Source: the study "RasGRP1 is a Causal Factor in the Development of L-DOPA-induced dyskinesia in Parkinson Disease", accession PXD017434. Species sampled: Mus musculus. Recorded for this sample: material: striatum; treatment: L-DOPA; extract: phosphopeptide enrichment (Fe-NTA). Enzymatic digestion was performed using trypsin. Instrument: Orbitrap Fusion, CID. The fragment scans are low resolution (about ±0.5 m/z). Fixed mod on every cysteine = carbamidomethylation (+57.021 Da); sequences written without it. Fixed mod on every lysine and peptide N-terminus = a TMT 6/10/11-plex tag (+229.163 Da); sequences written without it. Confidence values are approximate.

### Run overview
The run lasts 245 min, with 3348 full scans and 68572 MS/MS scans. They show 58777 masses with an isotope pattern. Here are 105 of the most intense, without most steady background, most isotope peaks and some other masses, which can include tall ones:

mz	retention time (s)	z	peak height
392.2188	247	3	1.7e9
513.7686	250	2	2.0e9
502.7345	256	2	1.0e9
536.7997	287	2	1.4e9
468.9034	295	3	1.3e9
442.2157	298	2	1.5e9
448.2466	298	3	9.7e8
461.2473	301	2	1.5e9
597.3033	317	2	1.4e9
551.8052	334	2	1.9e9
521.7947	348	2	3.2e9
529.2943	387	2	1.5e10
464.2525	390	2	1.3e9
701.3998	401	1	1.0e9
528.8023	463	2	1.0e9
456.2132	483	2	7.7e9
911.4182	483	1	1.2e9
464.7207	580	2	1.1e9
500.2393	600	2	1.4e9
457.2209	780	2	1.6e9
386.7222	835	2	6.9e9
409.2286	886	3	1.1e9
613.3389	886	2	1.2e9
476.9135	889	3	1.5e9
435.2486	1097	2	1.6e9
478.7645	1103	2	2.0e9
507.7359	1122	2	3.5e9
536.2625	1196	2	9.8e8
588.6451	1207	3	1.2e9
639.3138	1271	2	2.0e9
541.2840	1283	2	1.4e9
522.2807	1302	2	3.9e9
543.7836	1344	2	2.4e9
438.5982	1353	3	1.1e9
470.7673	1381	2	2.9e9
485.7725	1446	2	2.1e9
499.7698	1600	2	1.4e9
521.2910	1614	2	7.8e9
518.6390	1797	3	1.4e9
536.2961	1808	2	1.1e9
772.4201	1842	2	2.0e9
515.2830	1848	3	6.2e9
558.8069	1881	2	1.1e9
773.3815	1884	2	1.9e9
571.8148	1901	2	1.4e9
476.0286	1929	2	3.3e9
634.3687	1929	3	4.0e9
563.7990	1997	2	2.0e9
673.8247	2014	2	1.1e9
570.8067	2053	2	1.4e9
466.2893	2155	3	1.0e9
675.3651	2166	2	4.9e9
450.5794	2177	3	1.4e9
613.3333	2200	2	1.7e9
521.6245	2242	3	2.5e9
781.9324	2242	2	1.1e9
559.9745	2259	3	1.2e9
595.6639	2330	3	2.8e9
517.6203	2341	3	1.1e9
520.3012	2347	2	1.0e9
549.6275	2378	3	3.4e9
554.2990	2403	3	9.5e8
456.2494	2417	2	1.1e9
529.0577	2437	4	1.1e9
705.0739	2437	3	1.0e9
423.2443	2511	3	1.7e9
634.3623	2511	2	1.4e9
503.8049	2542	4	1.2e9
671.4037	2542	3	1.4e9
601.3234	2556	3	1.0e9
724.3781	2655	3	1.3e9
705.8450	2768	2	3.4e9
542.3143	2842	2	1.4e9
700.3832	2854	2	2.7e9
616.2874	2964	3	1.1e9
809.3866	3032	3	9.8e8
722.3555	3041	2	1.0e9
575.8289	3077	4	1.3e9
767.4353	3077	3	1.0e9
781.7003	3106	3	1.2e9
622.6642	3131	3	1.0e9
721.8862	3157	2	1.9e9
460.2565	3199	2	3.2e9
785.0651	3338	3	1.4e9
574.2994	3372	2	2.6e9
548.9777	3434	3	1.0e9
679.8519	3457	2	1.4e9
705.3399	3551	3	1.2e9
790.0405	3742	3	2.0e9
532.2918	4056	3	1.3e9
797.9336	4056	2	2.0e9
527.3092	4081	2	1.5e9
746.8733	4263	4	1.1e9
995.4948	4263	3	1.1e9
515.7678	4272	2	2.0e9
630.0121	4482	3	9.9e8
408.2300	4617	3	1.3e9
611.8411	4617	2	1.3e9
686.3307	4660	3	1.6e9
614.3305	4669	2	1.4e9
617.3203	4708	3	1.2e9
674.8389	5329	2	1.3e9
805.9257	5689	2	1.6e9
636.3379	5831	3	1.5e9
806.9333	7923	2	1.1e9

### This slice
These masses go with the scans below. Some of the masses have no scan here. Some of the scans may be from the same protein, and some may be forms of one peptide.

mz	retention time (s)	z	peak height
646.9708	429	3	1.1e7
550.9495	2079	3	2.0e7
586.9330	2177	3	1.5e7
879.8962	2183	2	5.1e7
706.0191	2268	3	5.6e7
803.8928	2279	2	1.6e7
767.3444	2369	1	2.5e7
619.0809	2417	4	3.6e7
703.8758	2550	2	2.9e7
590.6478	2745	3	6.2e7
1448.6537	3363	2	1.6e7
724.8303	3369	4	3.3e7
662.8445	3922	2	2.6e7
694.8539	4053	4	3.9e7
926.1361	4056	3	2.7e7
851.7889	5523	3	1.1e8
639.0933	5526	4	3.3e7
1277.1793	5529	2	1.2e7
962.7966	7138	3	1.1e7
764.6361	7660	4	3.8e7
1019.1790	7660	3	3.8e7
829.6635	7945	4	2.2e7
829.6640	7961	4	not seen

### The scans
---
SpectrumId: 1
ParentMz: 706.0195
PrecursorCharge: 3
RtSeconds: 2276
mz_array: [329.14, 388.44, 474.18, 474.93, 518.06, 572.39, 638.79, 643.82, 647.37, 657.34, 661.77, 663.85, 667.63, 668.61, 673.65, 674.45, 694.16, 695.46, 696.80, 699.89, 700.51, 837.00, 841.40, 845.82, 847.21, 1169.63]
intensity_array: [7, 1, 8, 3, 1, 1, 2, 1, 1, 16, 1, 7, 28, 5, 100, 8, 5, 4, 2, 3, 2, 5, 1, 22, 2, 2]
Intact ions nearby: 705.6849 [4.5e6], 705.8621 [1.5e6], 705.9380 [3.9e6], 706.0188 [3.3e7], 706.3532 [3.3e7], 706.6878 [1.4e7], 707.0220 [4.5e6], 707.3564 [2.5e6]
Annotated peaks: 329.14 y3, 474.18 b5(2+), 638.79 b8(2+), 695.46 b9(2+), 572.39 y6-H3PO4, 657.34 b2-NH3, 845.82 b13-H3PO4(2+), 673.65 precursor-H3PO4(3+)
Matches:
  KSTGDSQNLGSSS(ph)PGR, probability 75%
  KSTGDSQNLGS(ph)SSPGR, probability 15%
  KSTGDSQNLGSS(ph)SPGR, probability 10%
Protein: Growth arrest-specific protein 7 (Gas7, Q60780)

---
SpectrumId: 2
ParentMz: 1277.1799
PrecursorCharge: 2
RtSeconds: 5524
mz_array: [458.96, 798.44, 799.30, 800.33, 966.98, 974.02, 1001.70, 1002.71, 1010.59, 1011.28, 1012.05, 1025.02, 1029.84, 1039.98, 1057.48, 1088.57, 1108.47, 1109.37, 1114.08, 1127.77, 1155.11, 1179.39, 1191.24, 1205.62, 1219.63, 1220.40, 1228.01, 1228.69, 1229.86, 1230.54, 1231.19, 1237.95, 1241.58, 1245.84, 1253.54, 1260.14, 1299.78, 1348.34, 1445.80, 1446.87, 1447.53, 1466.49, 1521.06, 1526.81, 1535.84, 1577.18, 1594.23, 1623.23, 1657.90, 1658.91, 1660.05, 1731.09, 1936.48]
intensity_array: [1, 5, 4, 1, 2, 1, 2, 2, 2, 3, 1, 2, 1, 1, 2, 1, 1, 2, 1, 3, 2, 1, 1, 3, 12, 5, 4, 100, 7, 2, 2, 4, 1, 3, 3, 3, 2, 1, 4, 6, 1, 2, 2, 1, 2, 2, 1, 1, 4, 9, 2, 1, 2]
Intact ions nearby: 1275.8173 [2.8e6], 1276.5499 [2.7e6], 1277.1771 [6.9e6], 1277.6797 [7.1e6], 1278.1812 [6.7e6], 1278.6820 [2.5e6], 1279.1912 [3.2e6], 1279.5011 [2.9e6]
Annotated peaks: 1001.70 y7, 1088.57 y8, 1445.80 y9, 1657.90 y11, 1108.47 b10, 798.44 b8-H3PO4, 1010.59 b10-H3PO4, 1535.84 b12-NH3
Matches:
  LGTGGGGS(ph)PDKSPSAQELK, probability 80%
  LGT(ph)GGGGSPDKSPSAQELK, probability 10%
Protein: E3 ubiquitin-protein ligase CHIP (Stub1, Q9WUD1)

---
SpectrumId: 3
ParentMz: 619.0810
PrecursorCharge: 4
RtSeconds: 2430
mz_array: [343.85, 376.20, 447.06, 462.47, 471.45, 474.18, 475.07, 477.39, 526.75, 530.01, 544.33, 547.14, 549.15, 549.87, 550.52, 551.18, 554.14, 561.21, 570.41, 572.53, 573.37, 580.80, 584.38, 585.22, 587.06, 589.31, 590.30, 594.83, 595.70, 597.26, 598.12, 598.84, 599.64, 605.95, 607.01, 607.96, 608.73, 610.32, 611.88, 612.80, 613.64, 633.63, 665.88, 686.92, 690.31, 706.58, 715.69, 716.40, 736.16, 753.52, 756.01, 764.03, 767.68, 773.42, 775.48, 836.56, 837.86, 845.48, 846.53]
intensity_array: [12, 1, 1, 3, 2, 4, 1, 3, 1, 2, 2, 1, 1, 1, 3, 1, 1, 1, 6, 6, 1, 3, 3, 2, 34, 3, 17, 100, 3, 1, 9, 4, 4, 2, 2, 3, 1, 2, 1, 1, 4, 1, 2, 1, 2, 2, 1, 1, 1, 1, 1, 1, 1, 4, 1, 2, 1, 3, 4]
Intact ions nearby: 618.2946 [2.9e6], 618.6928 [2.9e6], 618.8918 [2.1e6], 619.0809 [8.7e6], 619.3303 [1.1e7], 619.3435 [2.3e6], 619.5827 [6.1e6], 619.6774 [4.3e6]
Annotated peaks: 589.31 y3, 343.85 y4(2+), 773.42 y5, 587.06 b1, 550.52 y9-H3PO4(2+), 590.30 y9-H2O(2+), 845.48 b13-H3PO4(2+), 594.83 precursor-H3PO4(4+)
Matches:
  KSTGDSQNLGSS(ph)SPGRK, probability 30%
  KSTGDSQNLGSSS(ph)PGRK, probability 20%
  KSTGDSQNLGS(ph)SSPGRK, probability 15%
Protein: Growth arrest-specific protein 7 (Gas7, Q60780), if the peptide is right

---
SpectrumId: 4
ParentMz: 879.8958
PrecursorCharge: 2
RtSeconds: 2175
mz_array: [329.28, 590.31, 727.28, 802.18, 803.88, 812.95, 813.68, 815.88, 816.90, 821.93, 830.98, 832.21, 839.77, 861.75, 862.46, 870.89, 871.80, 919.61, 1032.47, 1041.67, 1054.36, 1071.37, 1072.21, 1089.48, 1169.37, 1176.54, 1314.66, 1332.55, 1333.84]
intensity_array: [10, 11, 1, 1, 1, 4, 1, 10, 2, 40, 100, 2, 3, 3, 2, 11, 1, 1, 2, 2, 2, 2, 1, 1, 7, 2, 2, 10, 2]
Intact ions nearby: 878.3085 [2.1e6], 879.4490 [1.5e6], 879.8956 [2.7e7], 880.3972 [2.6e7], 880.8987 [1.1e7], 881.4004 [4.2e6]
Annotated peaks: 329.28 y3, 1169.37 y11, 590.31 b4, 1032.47 b8, 1089.48 b9, 1176.54 b10, 1332.55 b12-H3PO4, 830.98 precursor-H3PO4(2+), 870.89 precursor-H2O(2+)
Matches:
  STGDSQNLGSSS(ph)PGR, probability 75%
  STGDSQNLGSS(ph)SPGR, probability 15%
Protein: Growth arrest-specific protein 7 (Gas7, Q60780)

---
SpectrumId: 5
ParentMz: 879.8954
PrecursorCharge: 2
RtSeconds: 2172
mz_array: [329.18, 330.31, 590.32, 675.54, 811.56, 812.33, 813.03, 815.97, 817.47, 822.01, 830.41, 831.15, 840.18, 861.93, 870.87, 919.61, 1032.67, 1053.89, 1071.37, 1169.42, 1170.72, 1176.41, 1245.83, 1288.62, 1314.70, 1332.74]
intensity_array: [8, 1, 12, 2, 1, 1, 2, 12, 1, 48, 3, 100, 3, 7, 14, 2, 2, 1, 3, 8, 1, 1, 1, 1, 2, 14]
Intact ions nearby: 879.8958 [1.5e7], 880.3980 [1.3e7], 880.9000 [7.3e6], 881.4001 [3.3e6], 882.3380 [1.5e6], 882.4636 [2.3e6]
Annotated peaks: 329.18 y3, 840.18 y8, 1169.42 y11, 590.32 b4, 1332.74 b12-H3PO4, 831.15 precursor-H3PO4(2+), 870.87 precursor-H2O(2+)
Matches:
  STGDSQNLGSSS(ph)PGR, probability 70%
  STGDSQNLGSS(ph)SPGR, probability 15%
Protein: Growth arrest-specific protein 7 (Gas7, Q60780)

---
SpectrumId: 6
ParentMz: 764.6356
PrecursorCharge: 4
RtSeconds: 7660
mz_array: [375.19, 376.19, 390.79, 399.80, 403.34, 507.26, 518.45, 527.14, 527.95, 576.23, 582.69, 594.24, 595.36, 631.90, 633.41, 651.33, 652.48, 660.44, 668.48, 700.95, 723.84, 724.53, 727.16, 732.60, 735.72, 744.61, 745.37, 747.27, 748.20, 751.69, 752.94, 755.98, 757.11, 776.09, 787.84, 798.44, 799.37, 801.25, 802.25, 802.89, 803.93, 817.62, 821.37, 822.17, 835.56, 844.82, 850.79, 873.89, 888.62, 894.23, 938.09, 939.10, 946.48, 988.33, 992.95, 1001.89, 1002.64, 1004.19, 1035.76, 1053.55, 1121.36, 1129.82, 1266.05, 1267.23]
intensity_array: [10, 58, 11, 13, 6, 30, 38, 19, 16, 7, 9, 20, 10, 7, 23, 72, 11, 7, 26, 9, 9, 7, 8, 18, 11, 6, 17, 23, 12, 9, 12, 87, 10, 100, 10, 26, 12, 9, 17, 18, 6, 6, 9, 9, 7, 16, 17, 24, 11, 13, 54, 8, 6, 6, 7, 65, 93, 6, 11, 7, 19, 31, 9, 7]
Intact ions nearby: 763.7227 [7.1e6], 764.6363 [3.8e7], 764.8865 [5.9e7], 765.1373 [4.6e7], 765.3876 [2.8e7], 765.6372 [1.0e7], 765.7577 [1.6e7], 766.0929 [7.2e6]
Annotated peaks: 376.19 y1, 507.26 y2, 594.24 y3, 651.33 y4, 798.44 y5, 399.80 y5(2+), 1053.55 y8, 747.27 y16(3+), 946.48 b6, 776.09 b9(2+), 873.89 b11(2+), 938.09 b12(2+), 1001.89 b13(2+), 1129.82 b16(2+), 576.23 y3-H2O, 992.95 b13-H2O(2+), 1266.05 b19-H2O(2+), 595.36 y3+i, 652.48 y4+i, 799.37 y5+i
Matches:
  TTS(ph)FAESCKPVQQPSAFGSMK, probability 45%
  TT(ph)SFAESCKPVQQPSAFGSMK, probability 25%
  T(ph)TSFAESCKPVQQPSAFGSMK, probability 25%
Protein: Glycogen synthase kinase-3 beta (Gsk3b, Q9WV60)

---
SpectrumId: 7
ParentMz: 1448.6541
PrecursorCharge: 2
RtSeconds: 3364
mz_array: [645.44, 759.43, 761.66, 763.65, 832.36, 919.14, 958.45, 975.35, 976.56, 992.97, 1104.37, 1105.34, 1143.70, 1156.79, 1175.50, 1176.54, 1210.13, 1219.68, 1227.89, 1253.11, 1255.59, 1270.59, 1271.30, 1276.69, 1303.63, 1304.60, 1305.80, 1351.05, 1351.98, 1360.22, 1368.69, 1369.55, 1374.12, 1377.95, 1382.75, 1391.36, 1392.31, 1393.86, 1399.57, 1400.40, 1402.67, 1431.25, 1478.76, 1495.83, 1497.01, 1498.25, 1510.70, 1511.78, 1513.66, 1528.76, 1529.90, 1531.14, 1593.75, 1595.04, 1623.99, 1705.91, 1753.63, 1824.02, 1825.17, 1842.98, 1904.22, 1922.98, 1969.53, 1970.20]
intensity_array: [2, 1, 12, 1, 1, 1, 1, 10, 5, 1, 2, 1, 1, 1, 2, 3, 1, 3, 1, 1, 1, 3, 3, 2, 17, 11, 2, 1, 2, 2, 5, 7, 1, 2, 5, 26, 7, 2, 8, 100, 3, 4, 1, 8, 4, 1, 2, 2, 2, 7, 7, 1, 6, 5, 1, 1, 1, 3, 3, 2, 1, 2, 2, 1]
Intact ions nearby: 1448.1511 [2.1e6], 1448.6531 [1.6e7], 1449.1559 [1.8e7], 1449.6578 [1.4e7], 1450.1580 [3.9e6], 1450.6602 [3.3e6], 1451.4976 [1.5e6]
Annotated peaks: 761.66 y5, 1368.69 y10, 1593.75 y12, 1219.68 y20(2+), 975.35 b8, 1104.37 b9, 1303.63 b11, 1528.76 b13, 1270.59 y10-H3PO4, 1495.83 y12-H3PO4, 1824.02 y15-H3PO4, 1382.75 b12-H2O, 1510.70 b13-H2O, 1105.34 b9+i, 1304.60 b11+i, 1497.01 y12-H3PO4+i, 1529.90 b13+i, 1825.17 y15-H3PO4+i
Matches:
  DGGGENTDEAQPQPQSQS(ph)PSSNK, probability 55%
  DGGGENTDEAQPQPQS(ph)QSPSSNK, probability 40%
Protein: Serine/threonine-protein phosphatase 2A 56 kDa regulatory subunit (Ppp2r5d, Q7TNL5)

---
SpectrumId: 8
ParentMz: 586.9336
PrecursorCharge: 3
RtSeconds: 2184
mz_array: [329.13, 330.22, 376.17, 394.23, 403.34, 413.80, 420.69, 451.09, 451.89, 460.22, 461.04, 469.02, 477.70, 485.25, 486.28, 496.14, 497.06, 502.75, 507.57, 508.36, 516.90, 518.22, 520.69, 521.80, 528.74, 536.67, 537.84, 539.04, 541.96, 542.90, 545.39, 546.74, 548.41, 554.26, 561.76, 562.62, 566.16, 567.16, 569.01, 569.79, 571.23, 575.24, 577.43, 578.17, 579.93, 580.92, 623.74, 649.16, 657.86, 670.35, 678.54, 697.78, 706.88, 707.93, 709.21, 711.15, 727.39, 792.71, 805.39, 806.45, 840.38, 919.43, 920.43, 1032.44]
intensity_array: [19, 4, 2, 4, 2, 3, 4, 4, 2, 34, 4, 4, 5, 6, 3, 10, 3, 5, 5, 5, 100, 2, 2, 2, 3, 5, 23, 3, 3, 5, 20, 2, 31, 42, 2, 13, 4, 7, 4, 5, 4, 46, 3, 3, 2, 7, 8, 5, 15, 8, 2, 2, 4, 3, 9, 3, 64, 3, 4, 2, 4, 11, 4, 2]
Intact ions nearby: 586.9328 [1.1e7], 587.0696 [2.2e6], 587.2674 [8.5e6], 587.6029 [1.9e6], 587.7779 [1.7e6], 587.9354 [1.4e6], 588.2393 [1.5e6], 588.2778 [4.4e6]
Annotated peaks: 329.13 y3, 496.14 y4, 670.35 y6, 727.39 y7, 840.38 y8, 420.69 y8(2+), 805.39 b6, 919.43 b7, 460.22 b7(2+), 1032.44 b8, 516.90 b8(2+), 545.39 b9(2+), 485.25 y5-H3PO4, 709.21 y7-H2O, 623.74 b11-H2O(2+) or b11-NH3(2+), 554.26 precursor-H3PO4(3+), 497.06 y4+i, 806.45 b6+i, 920.43 b7+i
Matches:
  STGDSQNLGSSS(ph)PGR, probability 90%
Protein: Growth arrest-specific protein 7 (Gas7, Q60780)

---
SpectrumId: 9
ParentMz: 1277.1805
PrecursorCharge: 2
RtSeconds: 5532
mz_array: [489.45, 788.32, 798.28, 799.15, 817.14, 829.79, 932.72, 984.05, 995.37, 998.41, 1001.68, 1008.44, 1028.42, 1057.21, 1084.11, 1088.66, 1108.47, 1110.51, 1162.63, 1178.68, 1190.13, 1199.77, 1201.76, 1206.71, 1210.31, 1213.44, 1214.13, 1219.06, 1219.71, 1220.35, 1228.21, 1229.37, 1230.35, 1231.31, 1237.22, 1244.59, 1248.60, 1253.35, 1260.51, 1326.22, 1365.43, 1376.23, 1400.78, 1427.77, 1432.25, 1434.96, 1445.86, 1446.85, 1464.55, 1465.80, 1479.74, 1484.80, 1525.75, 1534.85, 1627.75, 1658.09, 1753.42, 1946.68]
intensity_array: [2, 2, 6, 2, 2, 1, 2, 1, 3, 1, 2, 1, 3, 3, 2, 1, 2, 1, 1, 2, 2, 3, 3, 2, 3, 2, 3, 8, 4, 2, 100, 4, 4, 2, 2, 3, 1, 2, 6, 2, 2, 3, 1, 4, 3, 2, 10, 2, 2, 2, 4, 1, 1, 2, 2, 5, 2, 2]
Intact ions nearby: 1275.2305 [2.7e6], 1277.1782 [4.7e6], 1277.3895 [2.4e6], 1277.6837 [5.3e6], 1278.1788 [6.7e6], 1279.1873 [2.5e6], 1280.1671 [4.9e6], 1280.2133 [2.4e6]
Annotated peaks: 1088.66 y8, 1445.86 y9, 1658.09 y11, 1108.47 b10, 1427.77 y9-H2O, 1057.21 y18-H3PO4(2+), 798.28 b8-H3PO4, 1228.21 precursor-H3PO4(2+), 799.15 b8-H3PO4+i, 1446.85 y9+i
Matches:
  LGTGGGGS(ph)PDKSPSAQELK, probability 95%
Protein: E3 ubiquitin-protein ligase CHIP (Stub1, Q9WUD1)

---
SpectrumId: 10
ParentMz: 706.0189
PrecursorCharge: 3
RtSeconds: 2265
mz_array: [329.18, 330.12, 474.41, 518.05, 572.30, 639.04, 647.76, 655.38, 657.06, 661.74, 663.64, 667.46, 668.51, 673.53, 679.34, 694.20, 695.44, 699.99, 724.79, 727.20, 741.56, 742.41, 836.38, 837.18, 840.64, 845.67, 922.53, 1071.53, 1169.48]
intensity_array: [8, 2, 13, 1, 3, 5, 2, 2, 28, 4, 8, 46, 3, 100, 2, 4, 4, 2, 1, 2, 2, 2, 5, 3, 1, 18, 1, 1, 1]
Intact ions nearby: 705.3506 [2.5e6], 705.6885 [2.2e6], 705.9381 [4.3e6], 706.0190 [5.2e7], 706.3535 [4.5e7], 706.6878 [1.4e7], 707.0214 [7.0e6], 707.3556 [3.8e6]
Annotated peaks: 329.18 y3, 1169.48 y11, 474.41 b5(2+), 639.04 b8(2+), 572.30 y6-H3PO4, 742.41 y8-H3PO4, 1071.53 y11-H3PO4, 845.67 b13-H3PO4(2+), 673.53 precursor-H3PO4(3+)
Matches:
  KSTGDSQNLGSSS(ph)PGR, probability 70%
  KSTGDSQNLGS(ph)SSPGR, probability 10%
  KSTGDSQNLGSS(ph)SPGR, probability 10%
Protein: Growth arrest-specific protein 7 (Gas7, Q60780)

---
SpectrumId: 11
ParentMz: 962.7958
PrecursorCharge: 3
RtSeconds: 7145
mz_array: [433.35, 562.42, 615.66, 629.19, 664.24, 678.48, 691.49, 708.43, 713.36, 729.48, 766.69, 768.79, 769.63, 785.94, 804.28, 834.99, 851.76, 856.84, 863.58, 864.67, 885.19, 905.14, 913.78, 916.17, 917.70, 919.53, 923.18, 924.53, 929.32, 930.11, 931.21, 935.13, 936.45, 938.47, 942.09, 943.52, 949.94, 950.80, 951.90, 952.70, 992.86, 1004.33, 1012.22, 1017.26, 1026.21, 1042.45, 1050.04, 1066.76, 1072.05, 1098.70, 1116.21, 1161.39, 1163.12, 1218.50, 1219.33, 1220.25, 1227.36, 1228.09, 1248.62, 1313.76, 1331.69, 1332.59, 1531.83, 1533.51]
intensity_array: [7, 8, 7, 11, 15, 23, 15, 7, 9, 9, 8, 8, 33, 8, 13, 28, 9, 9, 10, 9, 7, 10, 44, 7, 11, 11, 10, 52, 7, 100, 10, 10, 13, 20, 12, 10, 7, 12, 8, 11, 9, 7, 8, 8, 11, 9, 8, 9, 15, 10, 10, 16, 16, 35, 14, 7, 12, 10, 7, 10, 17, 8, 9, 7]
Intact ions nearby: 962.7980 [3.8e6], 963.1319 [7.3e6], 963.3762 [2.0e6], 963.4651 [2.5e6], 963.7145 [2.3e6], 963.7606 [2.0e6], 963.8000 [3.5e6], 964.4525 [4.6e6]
Annotated peaks: 433.35 y4, 562.42 y5, 691.49 y6, 804.28 y7, 919.53 y8, 1161.39 y10, 1218.50 y11, 1331.69 y12, 1531.83 y14, 766.69 y14(2+), 678.48 b7(2+), 834.99 b10(2+), 863.58 b11(2+), 1042.45 b14(2+), 1098.70 b15(2+), 1163.12 b16(2+), 729.48 b9-H3PO4(2+), 769.63 b9-H2O(2+), 785.94 b10-H3PO4(2+), 1050.04 b15-H3PO4(2+), 629.19 b6(2+) or b7-H3PO4(2+), 930.11 precursor-H3PO4(3+), 1219.33 y11+i, 1332.59 y12+i
Matches:
  KDS(ph)EEEVSLLGNQDIEEGNSR, probability 85%
  KDSEEEVS(ph)LLGNQDIEEGNSR, probability 15%
Protein: V-type proton ATPase 116 kDa subunit a 2 (Atp6v0a2, P15920)

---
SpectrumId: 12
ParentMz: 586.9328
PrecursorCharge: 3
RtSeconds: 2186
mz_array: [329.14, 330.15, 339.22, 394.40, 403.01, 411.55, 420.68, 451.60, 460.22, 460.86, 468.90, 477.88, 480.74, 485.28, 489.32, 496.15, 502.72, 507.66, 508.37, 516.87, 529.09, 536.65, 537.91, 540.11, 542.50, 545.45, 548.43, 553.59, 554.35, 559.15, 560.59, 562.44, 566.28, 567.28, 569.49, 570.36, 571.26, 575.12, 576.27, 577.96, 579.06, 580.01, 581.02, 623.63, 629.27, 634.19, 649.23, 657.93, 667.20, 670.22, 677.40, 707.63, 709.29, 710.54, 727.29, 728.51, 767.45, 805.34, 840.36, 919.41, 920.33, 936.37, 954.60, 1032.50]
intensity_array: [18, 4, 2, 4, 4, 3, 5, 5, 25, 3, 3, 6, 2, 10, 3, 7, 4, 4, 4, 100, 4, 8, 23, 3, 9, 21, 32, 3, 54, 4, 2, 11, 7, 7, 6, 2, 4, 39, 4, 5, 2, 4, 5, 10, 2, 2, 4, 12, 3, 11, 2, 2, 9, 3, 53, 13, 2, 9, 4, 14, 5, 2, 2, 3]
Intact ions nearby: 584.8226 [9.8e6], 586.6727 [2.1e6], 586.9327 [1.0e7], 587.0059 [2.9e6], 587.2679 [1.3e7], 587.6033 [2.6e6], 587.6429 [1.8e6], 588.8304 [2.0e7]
The same precursor as scan 8 and at about the same time. The peaks in common include that scan's b8(2+), b9(2+), y3, y4, y6, y7, y8 and y8(2+).
Annotated peaks: 329.14 y3, 496.15 y4, 670.22 y6, 727.29 y7, 840.36 y8, 420.68 y8(2+), 677.40 b5, 805.34 b6, 919.41 b7, 460.22 b7(2+), 1032.50 b8, 516.87 b8(2+), 545.45 b9(2+), 485.28 y5-H3PO4, 629.27 y7-H3PO4, 554.35 precursor-H3PO4(3+), 920.33 b7+i
Matches:
  STGDSQNLGSSS(ph)PGR, probability 90%
Protein: Growth arrest-specific protein 7 (Gas7, Q60780)

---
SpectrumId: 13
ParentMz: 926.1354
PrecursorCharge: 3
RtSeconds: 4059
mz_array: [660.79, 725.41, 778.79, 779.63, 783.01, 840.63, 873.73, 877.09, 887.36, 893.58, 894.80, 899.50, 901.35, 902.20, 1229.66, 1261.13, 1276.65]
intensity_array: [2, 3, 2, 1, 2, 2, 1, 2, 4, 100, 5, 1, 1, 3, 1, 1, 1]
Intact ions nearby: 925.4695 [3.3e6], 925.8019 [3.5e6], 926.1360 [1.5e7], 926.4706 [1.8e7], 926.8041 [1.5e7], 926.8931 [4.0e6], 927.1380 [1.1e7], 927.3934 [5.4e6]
Annotated peaks: 783.01 y9(2+), 1229.66 b7-H3PO4
Matches:
  DKEVS(ph)DDEAEEKEEK, probability 90%
Protein: Heat shock protein HSP 90-alpha (Hsp90aa1, P07901)

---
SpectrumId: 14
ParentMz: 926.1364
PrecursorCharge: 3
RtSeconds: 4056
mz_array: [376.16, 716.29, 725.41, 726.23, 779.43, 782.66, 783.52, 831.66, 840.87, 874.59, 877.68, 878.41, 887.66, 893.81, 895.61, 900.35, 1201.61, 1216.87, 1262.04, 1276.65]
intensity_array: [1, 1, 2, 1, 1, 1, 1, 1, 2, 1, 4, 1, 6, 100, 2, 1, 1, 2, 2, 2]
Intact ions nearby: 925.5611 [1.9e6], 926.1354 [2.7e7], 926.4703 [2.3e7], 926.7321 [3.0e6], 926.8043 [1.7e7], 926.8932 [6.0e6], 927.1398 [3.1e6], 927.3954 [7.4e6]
Annotated peaks: 893.81 precursor-H3PO4(3+)
Matches:
  DKEVS(ph)DDEAEEKEEK, probability 99%
Protein: Heat shock protein HSP 90-alpha (Hsp90aa1, P07901)

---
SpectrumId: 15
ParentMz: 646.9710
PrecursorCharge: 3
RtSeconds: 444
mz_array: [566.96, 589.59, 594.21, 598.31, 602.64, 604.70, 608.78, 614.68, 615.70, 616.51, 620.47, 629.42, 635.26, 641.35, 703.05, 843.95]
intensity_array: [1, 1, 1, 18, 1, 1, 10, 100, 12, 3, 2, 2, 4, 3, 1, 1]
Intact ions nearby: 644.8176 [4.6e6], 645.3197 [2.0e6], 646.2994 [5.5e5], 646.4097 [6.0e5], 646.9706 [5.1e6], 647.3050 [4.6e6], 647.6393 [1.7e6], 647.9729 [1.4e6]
Annotated peaks: 614.68 precursor-H3PO4(3+)
Matches:
  HAS(ph)GSGGSGGGSREGTLR, probability 20%
  HASGS(ph)GGSGGGSREGTLR, probability 15%
  HASGSGGSGGGS(ph)REGTLR, probability 10%
  HASGSGGS(ph)GGGSREGTLR, probability 10%
Protein: Coiled-coil domain-containing protein 85A (Ccdc85a, Q5SP85), if the peptide is right

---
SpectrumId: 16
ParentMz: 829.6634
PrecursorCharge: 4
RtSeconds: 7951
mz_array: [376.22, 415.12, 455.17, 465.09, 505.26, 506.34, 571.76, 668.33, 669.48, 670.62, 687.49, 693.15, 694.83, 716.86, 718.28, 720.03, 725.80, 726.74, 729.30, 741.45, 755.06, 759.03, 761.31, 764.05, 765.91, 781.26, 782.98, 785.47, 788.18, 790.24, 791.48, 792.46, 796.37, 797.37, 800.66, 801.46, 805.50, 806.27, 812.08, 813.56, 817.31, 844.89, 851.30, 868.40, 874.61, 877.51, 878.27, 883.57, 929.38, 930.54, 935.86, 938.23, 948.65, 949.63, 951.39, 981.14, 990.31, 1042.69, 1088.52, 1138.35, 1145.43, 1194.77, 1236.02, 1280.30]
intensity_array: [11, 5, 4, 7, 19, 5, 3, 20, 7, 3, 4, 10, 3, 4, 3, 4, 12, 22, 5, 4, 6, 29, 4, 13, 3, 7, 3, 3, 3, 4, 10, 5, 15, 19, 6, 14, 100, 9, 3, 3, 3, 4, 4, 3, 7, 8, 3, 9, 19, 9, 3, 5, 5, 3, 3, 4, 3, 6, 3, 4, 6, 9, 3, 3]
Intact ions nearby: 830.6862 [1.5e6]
Annotated peaks: 376.22 y1, 505.26 y2, 668.33 y3, 929.38 y5, 725.80 b17(3+), 759.03 b18(3+), 796.37 b19(3+), 764.05 b19-H3PO4(3+), 693.15 y9(2+) or b17-H3PO4(3+), 883.57 b21(3+) or b7-H2O, 805.50 precursor-H3PO4(4+), 506.34 y2+i, 669.48 y3+i, 930.54 y5+i
Matches:
  LPVSSSTS(ph)NLHVDREQDVITCYEK, probability 35%
  LPVSSST(ph)SNLHVDREQDVITCYEK, probability 20%
  LPVS(ph)SSTSNLHVDREQDVITCYEK, probability 15%
  LPVSS(ph)STSNLHVDREQDVITCYEK, probability 15%
Protein: Tetratricopeptide repeat protein 7B (Ttc7b, E9Q6P5)

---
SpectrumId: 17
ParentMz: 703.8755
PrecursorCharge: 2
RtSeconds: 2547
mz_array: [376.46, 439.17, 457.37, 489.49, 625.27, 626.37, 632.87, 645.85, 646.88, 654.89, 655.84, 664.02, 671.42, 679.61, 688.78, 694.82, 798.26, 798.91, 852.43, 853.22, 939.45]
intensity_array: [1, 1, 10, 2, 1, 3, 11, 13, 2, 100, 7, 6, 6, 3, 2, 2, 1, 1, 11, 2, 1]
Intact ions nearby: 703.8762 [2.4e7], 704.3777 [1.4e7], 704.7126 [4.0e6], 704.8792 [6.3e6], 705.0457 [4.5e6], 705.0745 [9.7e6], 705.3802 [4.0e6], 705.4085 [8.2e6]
Annotated peaks: 626.37 y3, 852.43 y5, 457.37 b3-H3PO4, 654.89 precursor-H3PO4(2+)
Matches:
  GTS(ph)PEHLK, probability 65%
  GT(ph)SPEHLK, probability 35%
Protein: Coiled-coil domain-containing protein 85A (Ccdc85a, Q5SP85)

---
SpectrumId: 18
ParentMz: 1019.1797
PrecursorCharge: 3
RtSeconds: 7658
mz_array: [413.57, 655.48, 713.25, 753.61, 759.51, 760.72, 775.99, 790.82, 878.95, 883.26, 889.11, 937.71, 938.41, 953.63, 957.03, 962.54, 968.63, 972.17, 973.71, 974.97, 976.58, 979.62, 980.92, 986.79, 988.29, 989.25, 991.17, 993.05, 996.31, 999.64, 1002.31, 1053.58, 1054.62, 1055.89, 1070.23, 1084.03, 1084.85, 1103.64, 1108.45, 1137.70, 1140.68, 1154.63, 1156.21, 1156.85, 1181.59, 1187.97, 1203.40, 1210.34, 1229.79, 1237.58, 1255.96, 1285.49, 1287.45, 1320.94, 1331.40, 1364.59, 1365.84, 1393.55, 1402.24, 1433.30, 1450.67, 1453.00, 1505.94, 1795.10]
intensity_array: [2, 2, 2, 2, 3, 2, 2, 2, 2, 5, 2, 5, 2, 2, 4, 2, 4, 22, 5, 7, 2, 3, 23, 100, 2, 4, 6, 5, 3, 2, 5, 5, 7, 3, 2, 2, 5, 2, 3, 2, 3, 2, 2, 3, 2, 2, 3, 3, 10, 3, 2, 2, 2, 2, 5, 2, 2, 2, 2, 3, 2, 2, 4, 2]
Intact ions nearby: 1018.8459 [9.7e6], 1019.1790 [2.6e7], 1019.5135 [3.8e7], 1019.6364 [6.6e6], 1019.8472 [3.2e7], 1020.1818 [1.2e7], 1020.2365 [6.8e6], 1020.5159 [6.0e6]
Annotated peaks: 1053.58 y8, 1181.59 y9, 655.48 y10(2+), 1505.94 y12, 1055.89 y15(2+), 1203.40 b17(2+), 993.05 b13-H2O(2+), 986.79 precursor-H3PO4(3+)
Matches:
  TTS(ph)FAESCKPVQQPSAFGSMK, probability 30%
  TTSFAES(ph)CKPVQQPSAFGSMK, probability 25%
  T(ph)TSFAESCKPVQQPSAFGSMK, probability 15%
  TT(ph)SFAESCKPVQQPSAFGSMK, probability 15%
Protein: Glycogen synthase kinase-3 beta (Gsk3b, Q9WV60)

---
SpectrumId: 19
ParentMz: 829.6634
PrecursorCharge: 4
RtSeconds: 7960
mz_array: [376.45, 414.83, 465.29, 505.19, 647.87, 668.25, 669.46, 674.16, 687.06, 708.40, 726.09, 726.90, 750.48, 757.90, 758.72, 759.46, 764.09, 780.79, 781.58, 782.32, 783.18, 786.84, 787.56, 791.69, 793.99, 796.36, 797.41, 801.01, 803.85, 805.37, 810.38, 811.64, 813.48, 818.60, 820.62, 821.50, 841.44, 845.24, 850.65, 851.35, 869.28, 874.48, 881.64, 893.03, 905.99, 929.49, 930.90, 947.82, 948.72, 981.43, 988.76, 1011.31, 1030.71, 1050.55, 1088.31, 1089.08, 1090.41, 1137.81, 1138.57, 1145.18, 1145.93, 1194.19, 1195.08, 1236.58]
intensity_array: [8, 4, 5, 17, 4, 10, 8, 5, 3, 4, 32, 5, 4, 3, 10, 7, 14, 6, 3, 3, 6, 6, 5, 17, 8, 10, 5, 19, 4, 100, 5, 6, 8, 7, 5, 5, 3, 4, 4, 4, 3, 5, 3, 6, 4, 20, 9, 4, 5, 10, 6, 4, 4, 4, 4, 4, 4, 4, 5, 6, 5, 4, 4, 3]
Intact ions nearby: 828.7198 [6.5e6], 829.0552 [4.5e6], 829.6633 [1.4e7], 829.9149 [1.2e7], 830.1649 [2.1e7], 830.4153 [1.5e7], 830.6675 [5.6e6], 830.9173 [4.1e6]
Annotated peaks: 505.19 y2, 668.25 y3, 929.49 y5, 981.43 b7, 758.72 b18(3+), 1194.19 b19(2+), 796.36 b19(3+), 810.38 y4-H2O, 782.32 b6-H3PO4, 1145.18 b19-H3PO4(2+), 764.09 b19-H3PO4(3+), 726.09 b18-H3PO4(3+) or b17(3+), 805.37 precursor-H3PO4(4+)
Matches:
  LPVS(ph)SSTSNLHVDREQDVITCYEK, probability 25%
  LPVSS(ph)STSNLHVDREQDVITCYEK, probability 25%
  LPVSSSTS(ph)NLHVDREQDVITCYEK, probability 25%
  LPVSSS(ph)TSNLHVDREQDVITCYEK, probability 15%
Protein: Tetratricopeptide repeat protein 7B (Ttc7b, E9Q6P5)

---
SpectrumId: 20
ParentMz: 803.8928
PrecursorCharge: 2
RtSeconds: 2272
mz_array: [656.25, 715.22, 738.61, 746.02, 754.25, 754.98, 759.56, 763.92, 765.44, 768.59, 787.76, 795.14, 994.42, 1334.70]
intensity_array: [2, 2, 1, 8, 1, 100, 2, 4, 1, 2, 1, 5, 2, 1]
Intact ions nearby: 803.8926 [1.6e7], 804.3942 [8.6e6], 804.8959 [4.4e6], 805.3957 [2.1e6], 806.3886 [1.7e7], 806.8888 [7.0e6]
Annotated peaks: 1334.70 b12-H3PO4, 754.98 precursor-H3PO4(2+)
Matches:
  SS(ph)EAAHGATLPTR, probability 40%
  S(ph)SEAAHGATLPTR, probability 40%
Protein: Spectrin beta chain (Sptbn2, Q68FG2)

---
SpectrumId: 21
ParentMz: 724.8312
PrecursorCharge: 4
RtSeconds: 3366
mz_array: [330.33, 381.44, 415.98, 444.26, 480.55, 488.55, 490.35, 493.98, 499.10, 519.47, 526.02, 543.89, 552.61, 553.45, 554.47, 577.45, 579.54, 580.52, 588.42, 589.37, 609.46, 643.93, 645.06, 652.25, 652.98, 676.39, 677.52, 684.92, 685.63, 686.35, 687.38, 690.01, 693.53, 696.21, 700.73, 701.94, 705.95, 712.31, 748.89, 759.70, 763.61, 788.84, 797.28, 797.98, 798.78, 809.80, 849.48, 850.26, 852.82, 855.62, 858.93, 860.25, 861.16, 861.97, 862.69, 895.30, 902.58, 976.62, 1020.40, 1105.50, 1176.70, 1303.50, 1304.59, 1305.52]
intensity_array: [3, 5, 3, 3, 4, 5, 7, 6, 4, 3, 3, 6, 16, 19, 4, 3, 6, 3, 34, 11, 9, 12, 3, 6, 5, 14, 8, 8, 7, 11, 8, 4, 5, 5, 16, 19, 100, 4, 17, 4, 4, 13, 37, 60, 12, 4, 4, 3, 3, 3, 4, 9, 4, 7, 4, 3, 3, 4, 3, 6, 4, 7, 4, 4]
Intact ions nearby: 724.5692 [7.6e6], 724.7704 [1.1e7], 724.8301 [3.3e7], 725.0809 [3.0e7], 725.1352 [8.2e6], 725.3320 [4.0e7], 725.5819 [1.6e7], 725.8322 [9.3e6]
Annotated peaks: 490.35 y2, 577.45 y3, 684.92 y10(2+), 748.89 y11(2+), 797.28 y12(2+), 860.25 b7, 552.61 b9(2+), 588.42 b10(2+), 1303.50 b11, 652.25 b11(2+), 1020.40 y17-H3PO4(2+), 788.84 y12-NH3(2+) or y12-H2O(2+), 861.16 b7+i, 1304.59 b11+i
Matches:
  DGGGENTDEAQPQPQSQS(ph)PSSNK, probability 80%
  DGGGENTDEAQPQPQS(ph)QSPSSNK, probability 10%
Protein: Serine/threonine-protein phosphatase 2A 56 kDa regulatory subunit (Ppp2r5d, Q7TNL5)

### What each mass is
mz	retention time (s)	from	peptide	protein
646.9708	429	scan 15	HAS(ph)GSGGSGGGSREGTLR (only a guess)	Ccdc85a, if the peptide is right
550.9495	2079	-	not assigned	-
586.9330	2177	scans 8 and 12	STGDSQNLGSSS(ph)PGR	Gas7
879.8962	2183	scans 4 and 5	STGDSQNLGSSS(ph)PGR (site uncertain)	Gas7
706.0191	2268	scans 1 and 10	KSTGDSQNLGSSS(ph)PGR (site uncertain)	Gas7
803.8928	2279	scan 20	SS(ph)EAAHGATLPTR (site uncertain)	Sptbn2
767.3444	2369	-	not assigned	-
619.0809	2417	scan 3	KSTGDSQNLGSS(ph)SPGRK (only a guess)	Gas7, if the peptide is right
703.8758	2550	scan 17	GTS(ph)PEHLK (site uncertain)	Ccdc85a
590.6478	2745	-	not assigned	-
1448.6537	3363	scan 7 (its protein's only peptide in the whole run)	DGGGENTDEAQPQPQSQS(ph)PSSNK (site uncertain)	Ppp2r5d (rests on one peptide)
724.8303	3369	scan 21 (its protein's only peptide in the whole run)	DGGGENTDEAQPQPQSQS(ph)PSSNK (site uncertain)	Ppp2r5d (rests on one peptide)
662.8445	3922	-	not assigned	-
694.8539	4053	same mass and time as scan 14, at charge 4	DKEVS(ph)DDEAEEKEEK	Hsp90aa1
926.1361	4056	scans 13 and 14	DKEVS(ph)DDEAEEKEEK	Hsp90aa1
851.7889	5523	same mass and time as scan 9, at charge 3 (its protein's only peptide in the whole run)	LGTGGGGS(ph)PDKSPSAQELK	Stub1 (rests on one peptide)
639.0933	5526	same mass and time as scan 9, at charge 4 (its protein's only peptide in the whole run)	LGTGGGGS(ph)PDKSPSAQELK	Stub1 (rests on one peptide)
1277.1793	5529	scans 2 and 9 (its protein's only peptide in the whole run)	LGTGGGGS(ph)PDKSPSAQELK	Stub1 (rests on one peptide)
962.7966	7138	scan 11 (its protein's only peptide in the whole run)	KDS(ph)EEEVSLLGNQDIEEGNSR (site uncertain)	Atp6v0a2 (rests on one peptide)
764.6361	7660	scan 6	TTS(ph)FAESCKPVQQPSAFGSMK (site uncertain)	Gsk3b
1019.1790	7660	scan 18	TTS(ph)FAESCKPVQQPSAFGSMK (site uncertain)	Gsk3b
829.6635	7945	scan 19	LPVS(ph)SSTSNLHVDREQDVITCYEK (site uncertain)	Ttc7b
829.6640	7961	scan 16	LPVSSSTS(ph)NLHVDREQDVITCYEK (site uncertain)	Ttc7b

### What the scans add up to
- Scans 1, 4, 5, 8, 10 and 12: 2 peptides of Growth arrest-specific protein 7 (Gas7, Q60780). These scans cover residues 96-111 of its 421 residues. Scan 3 may belong here too.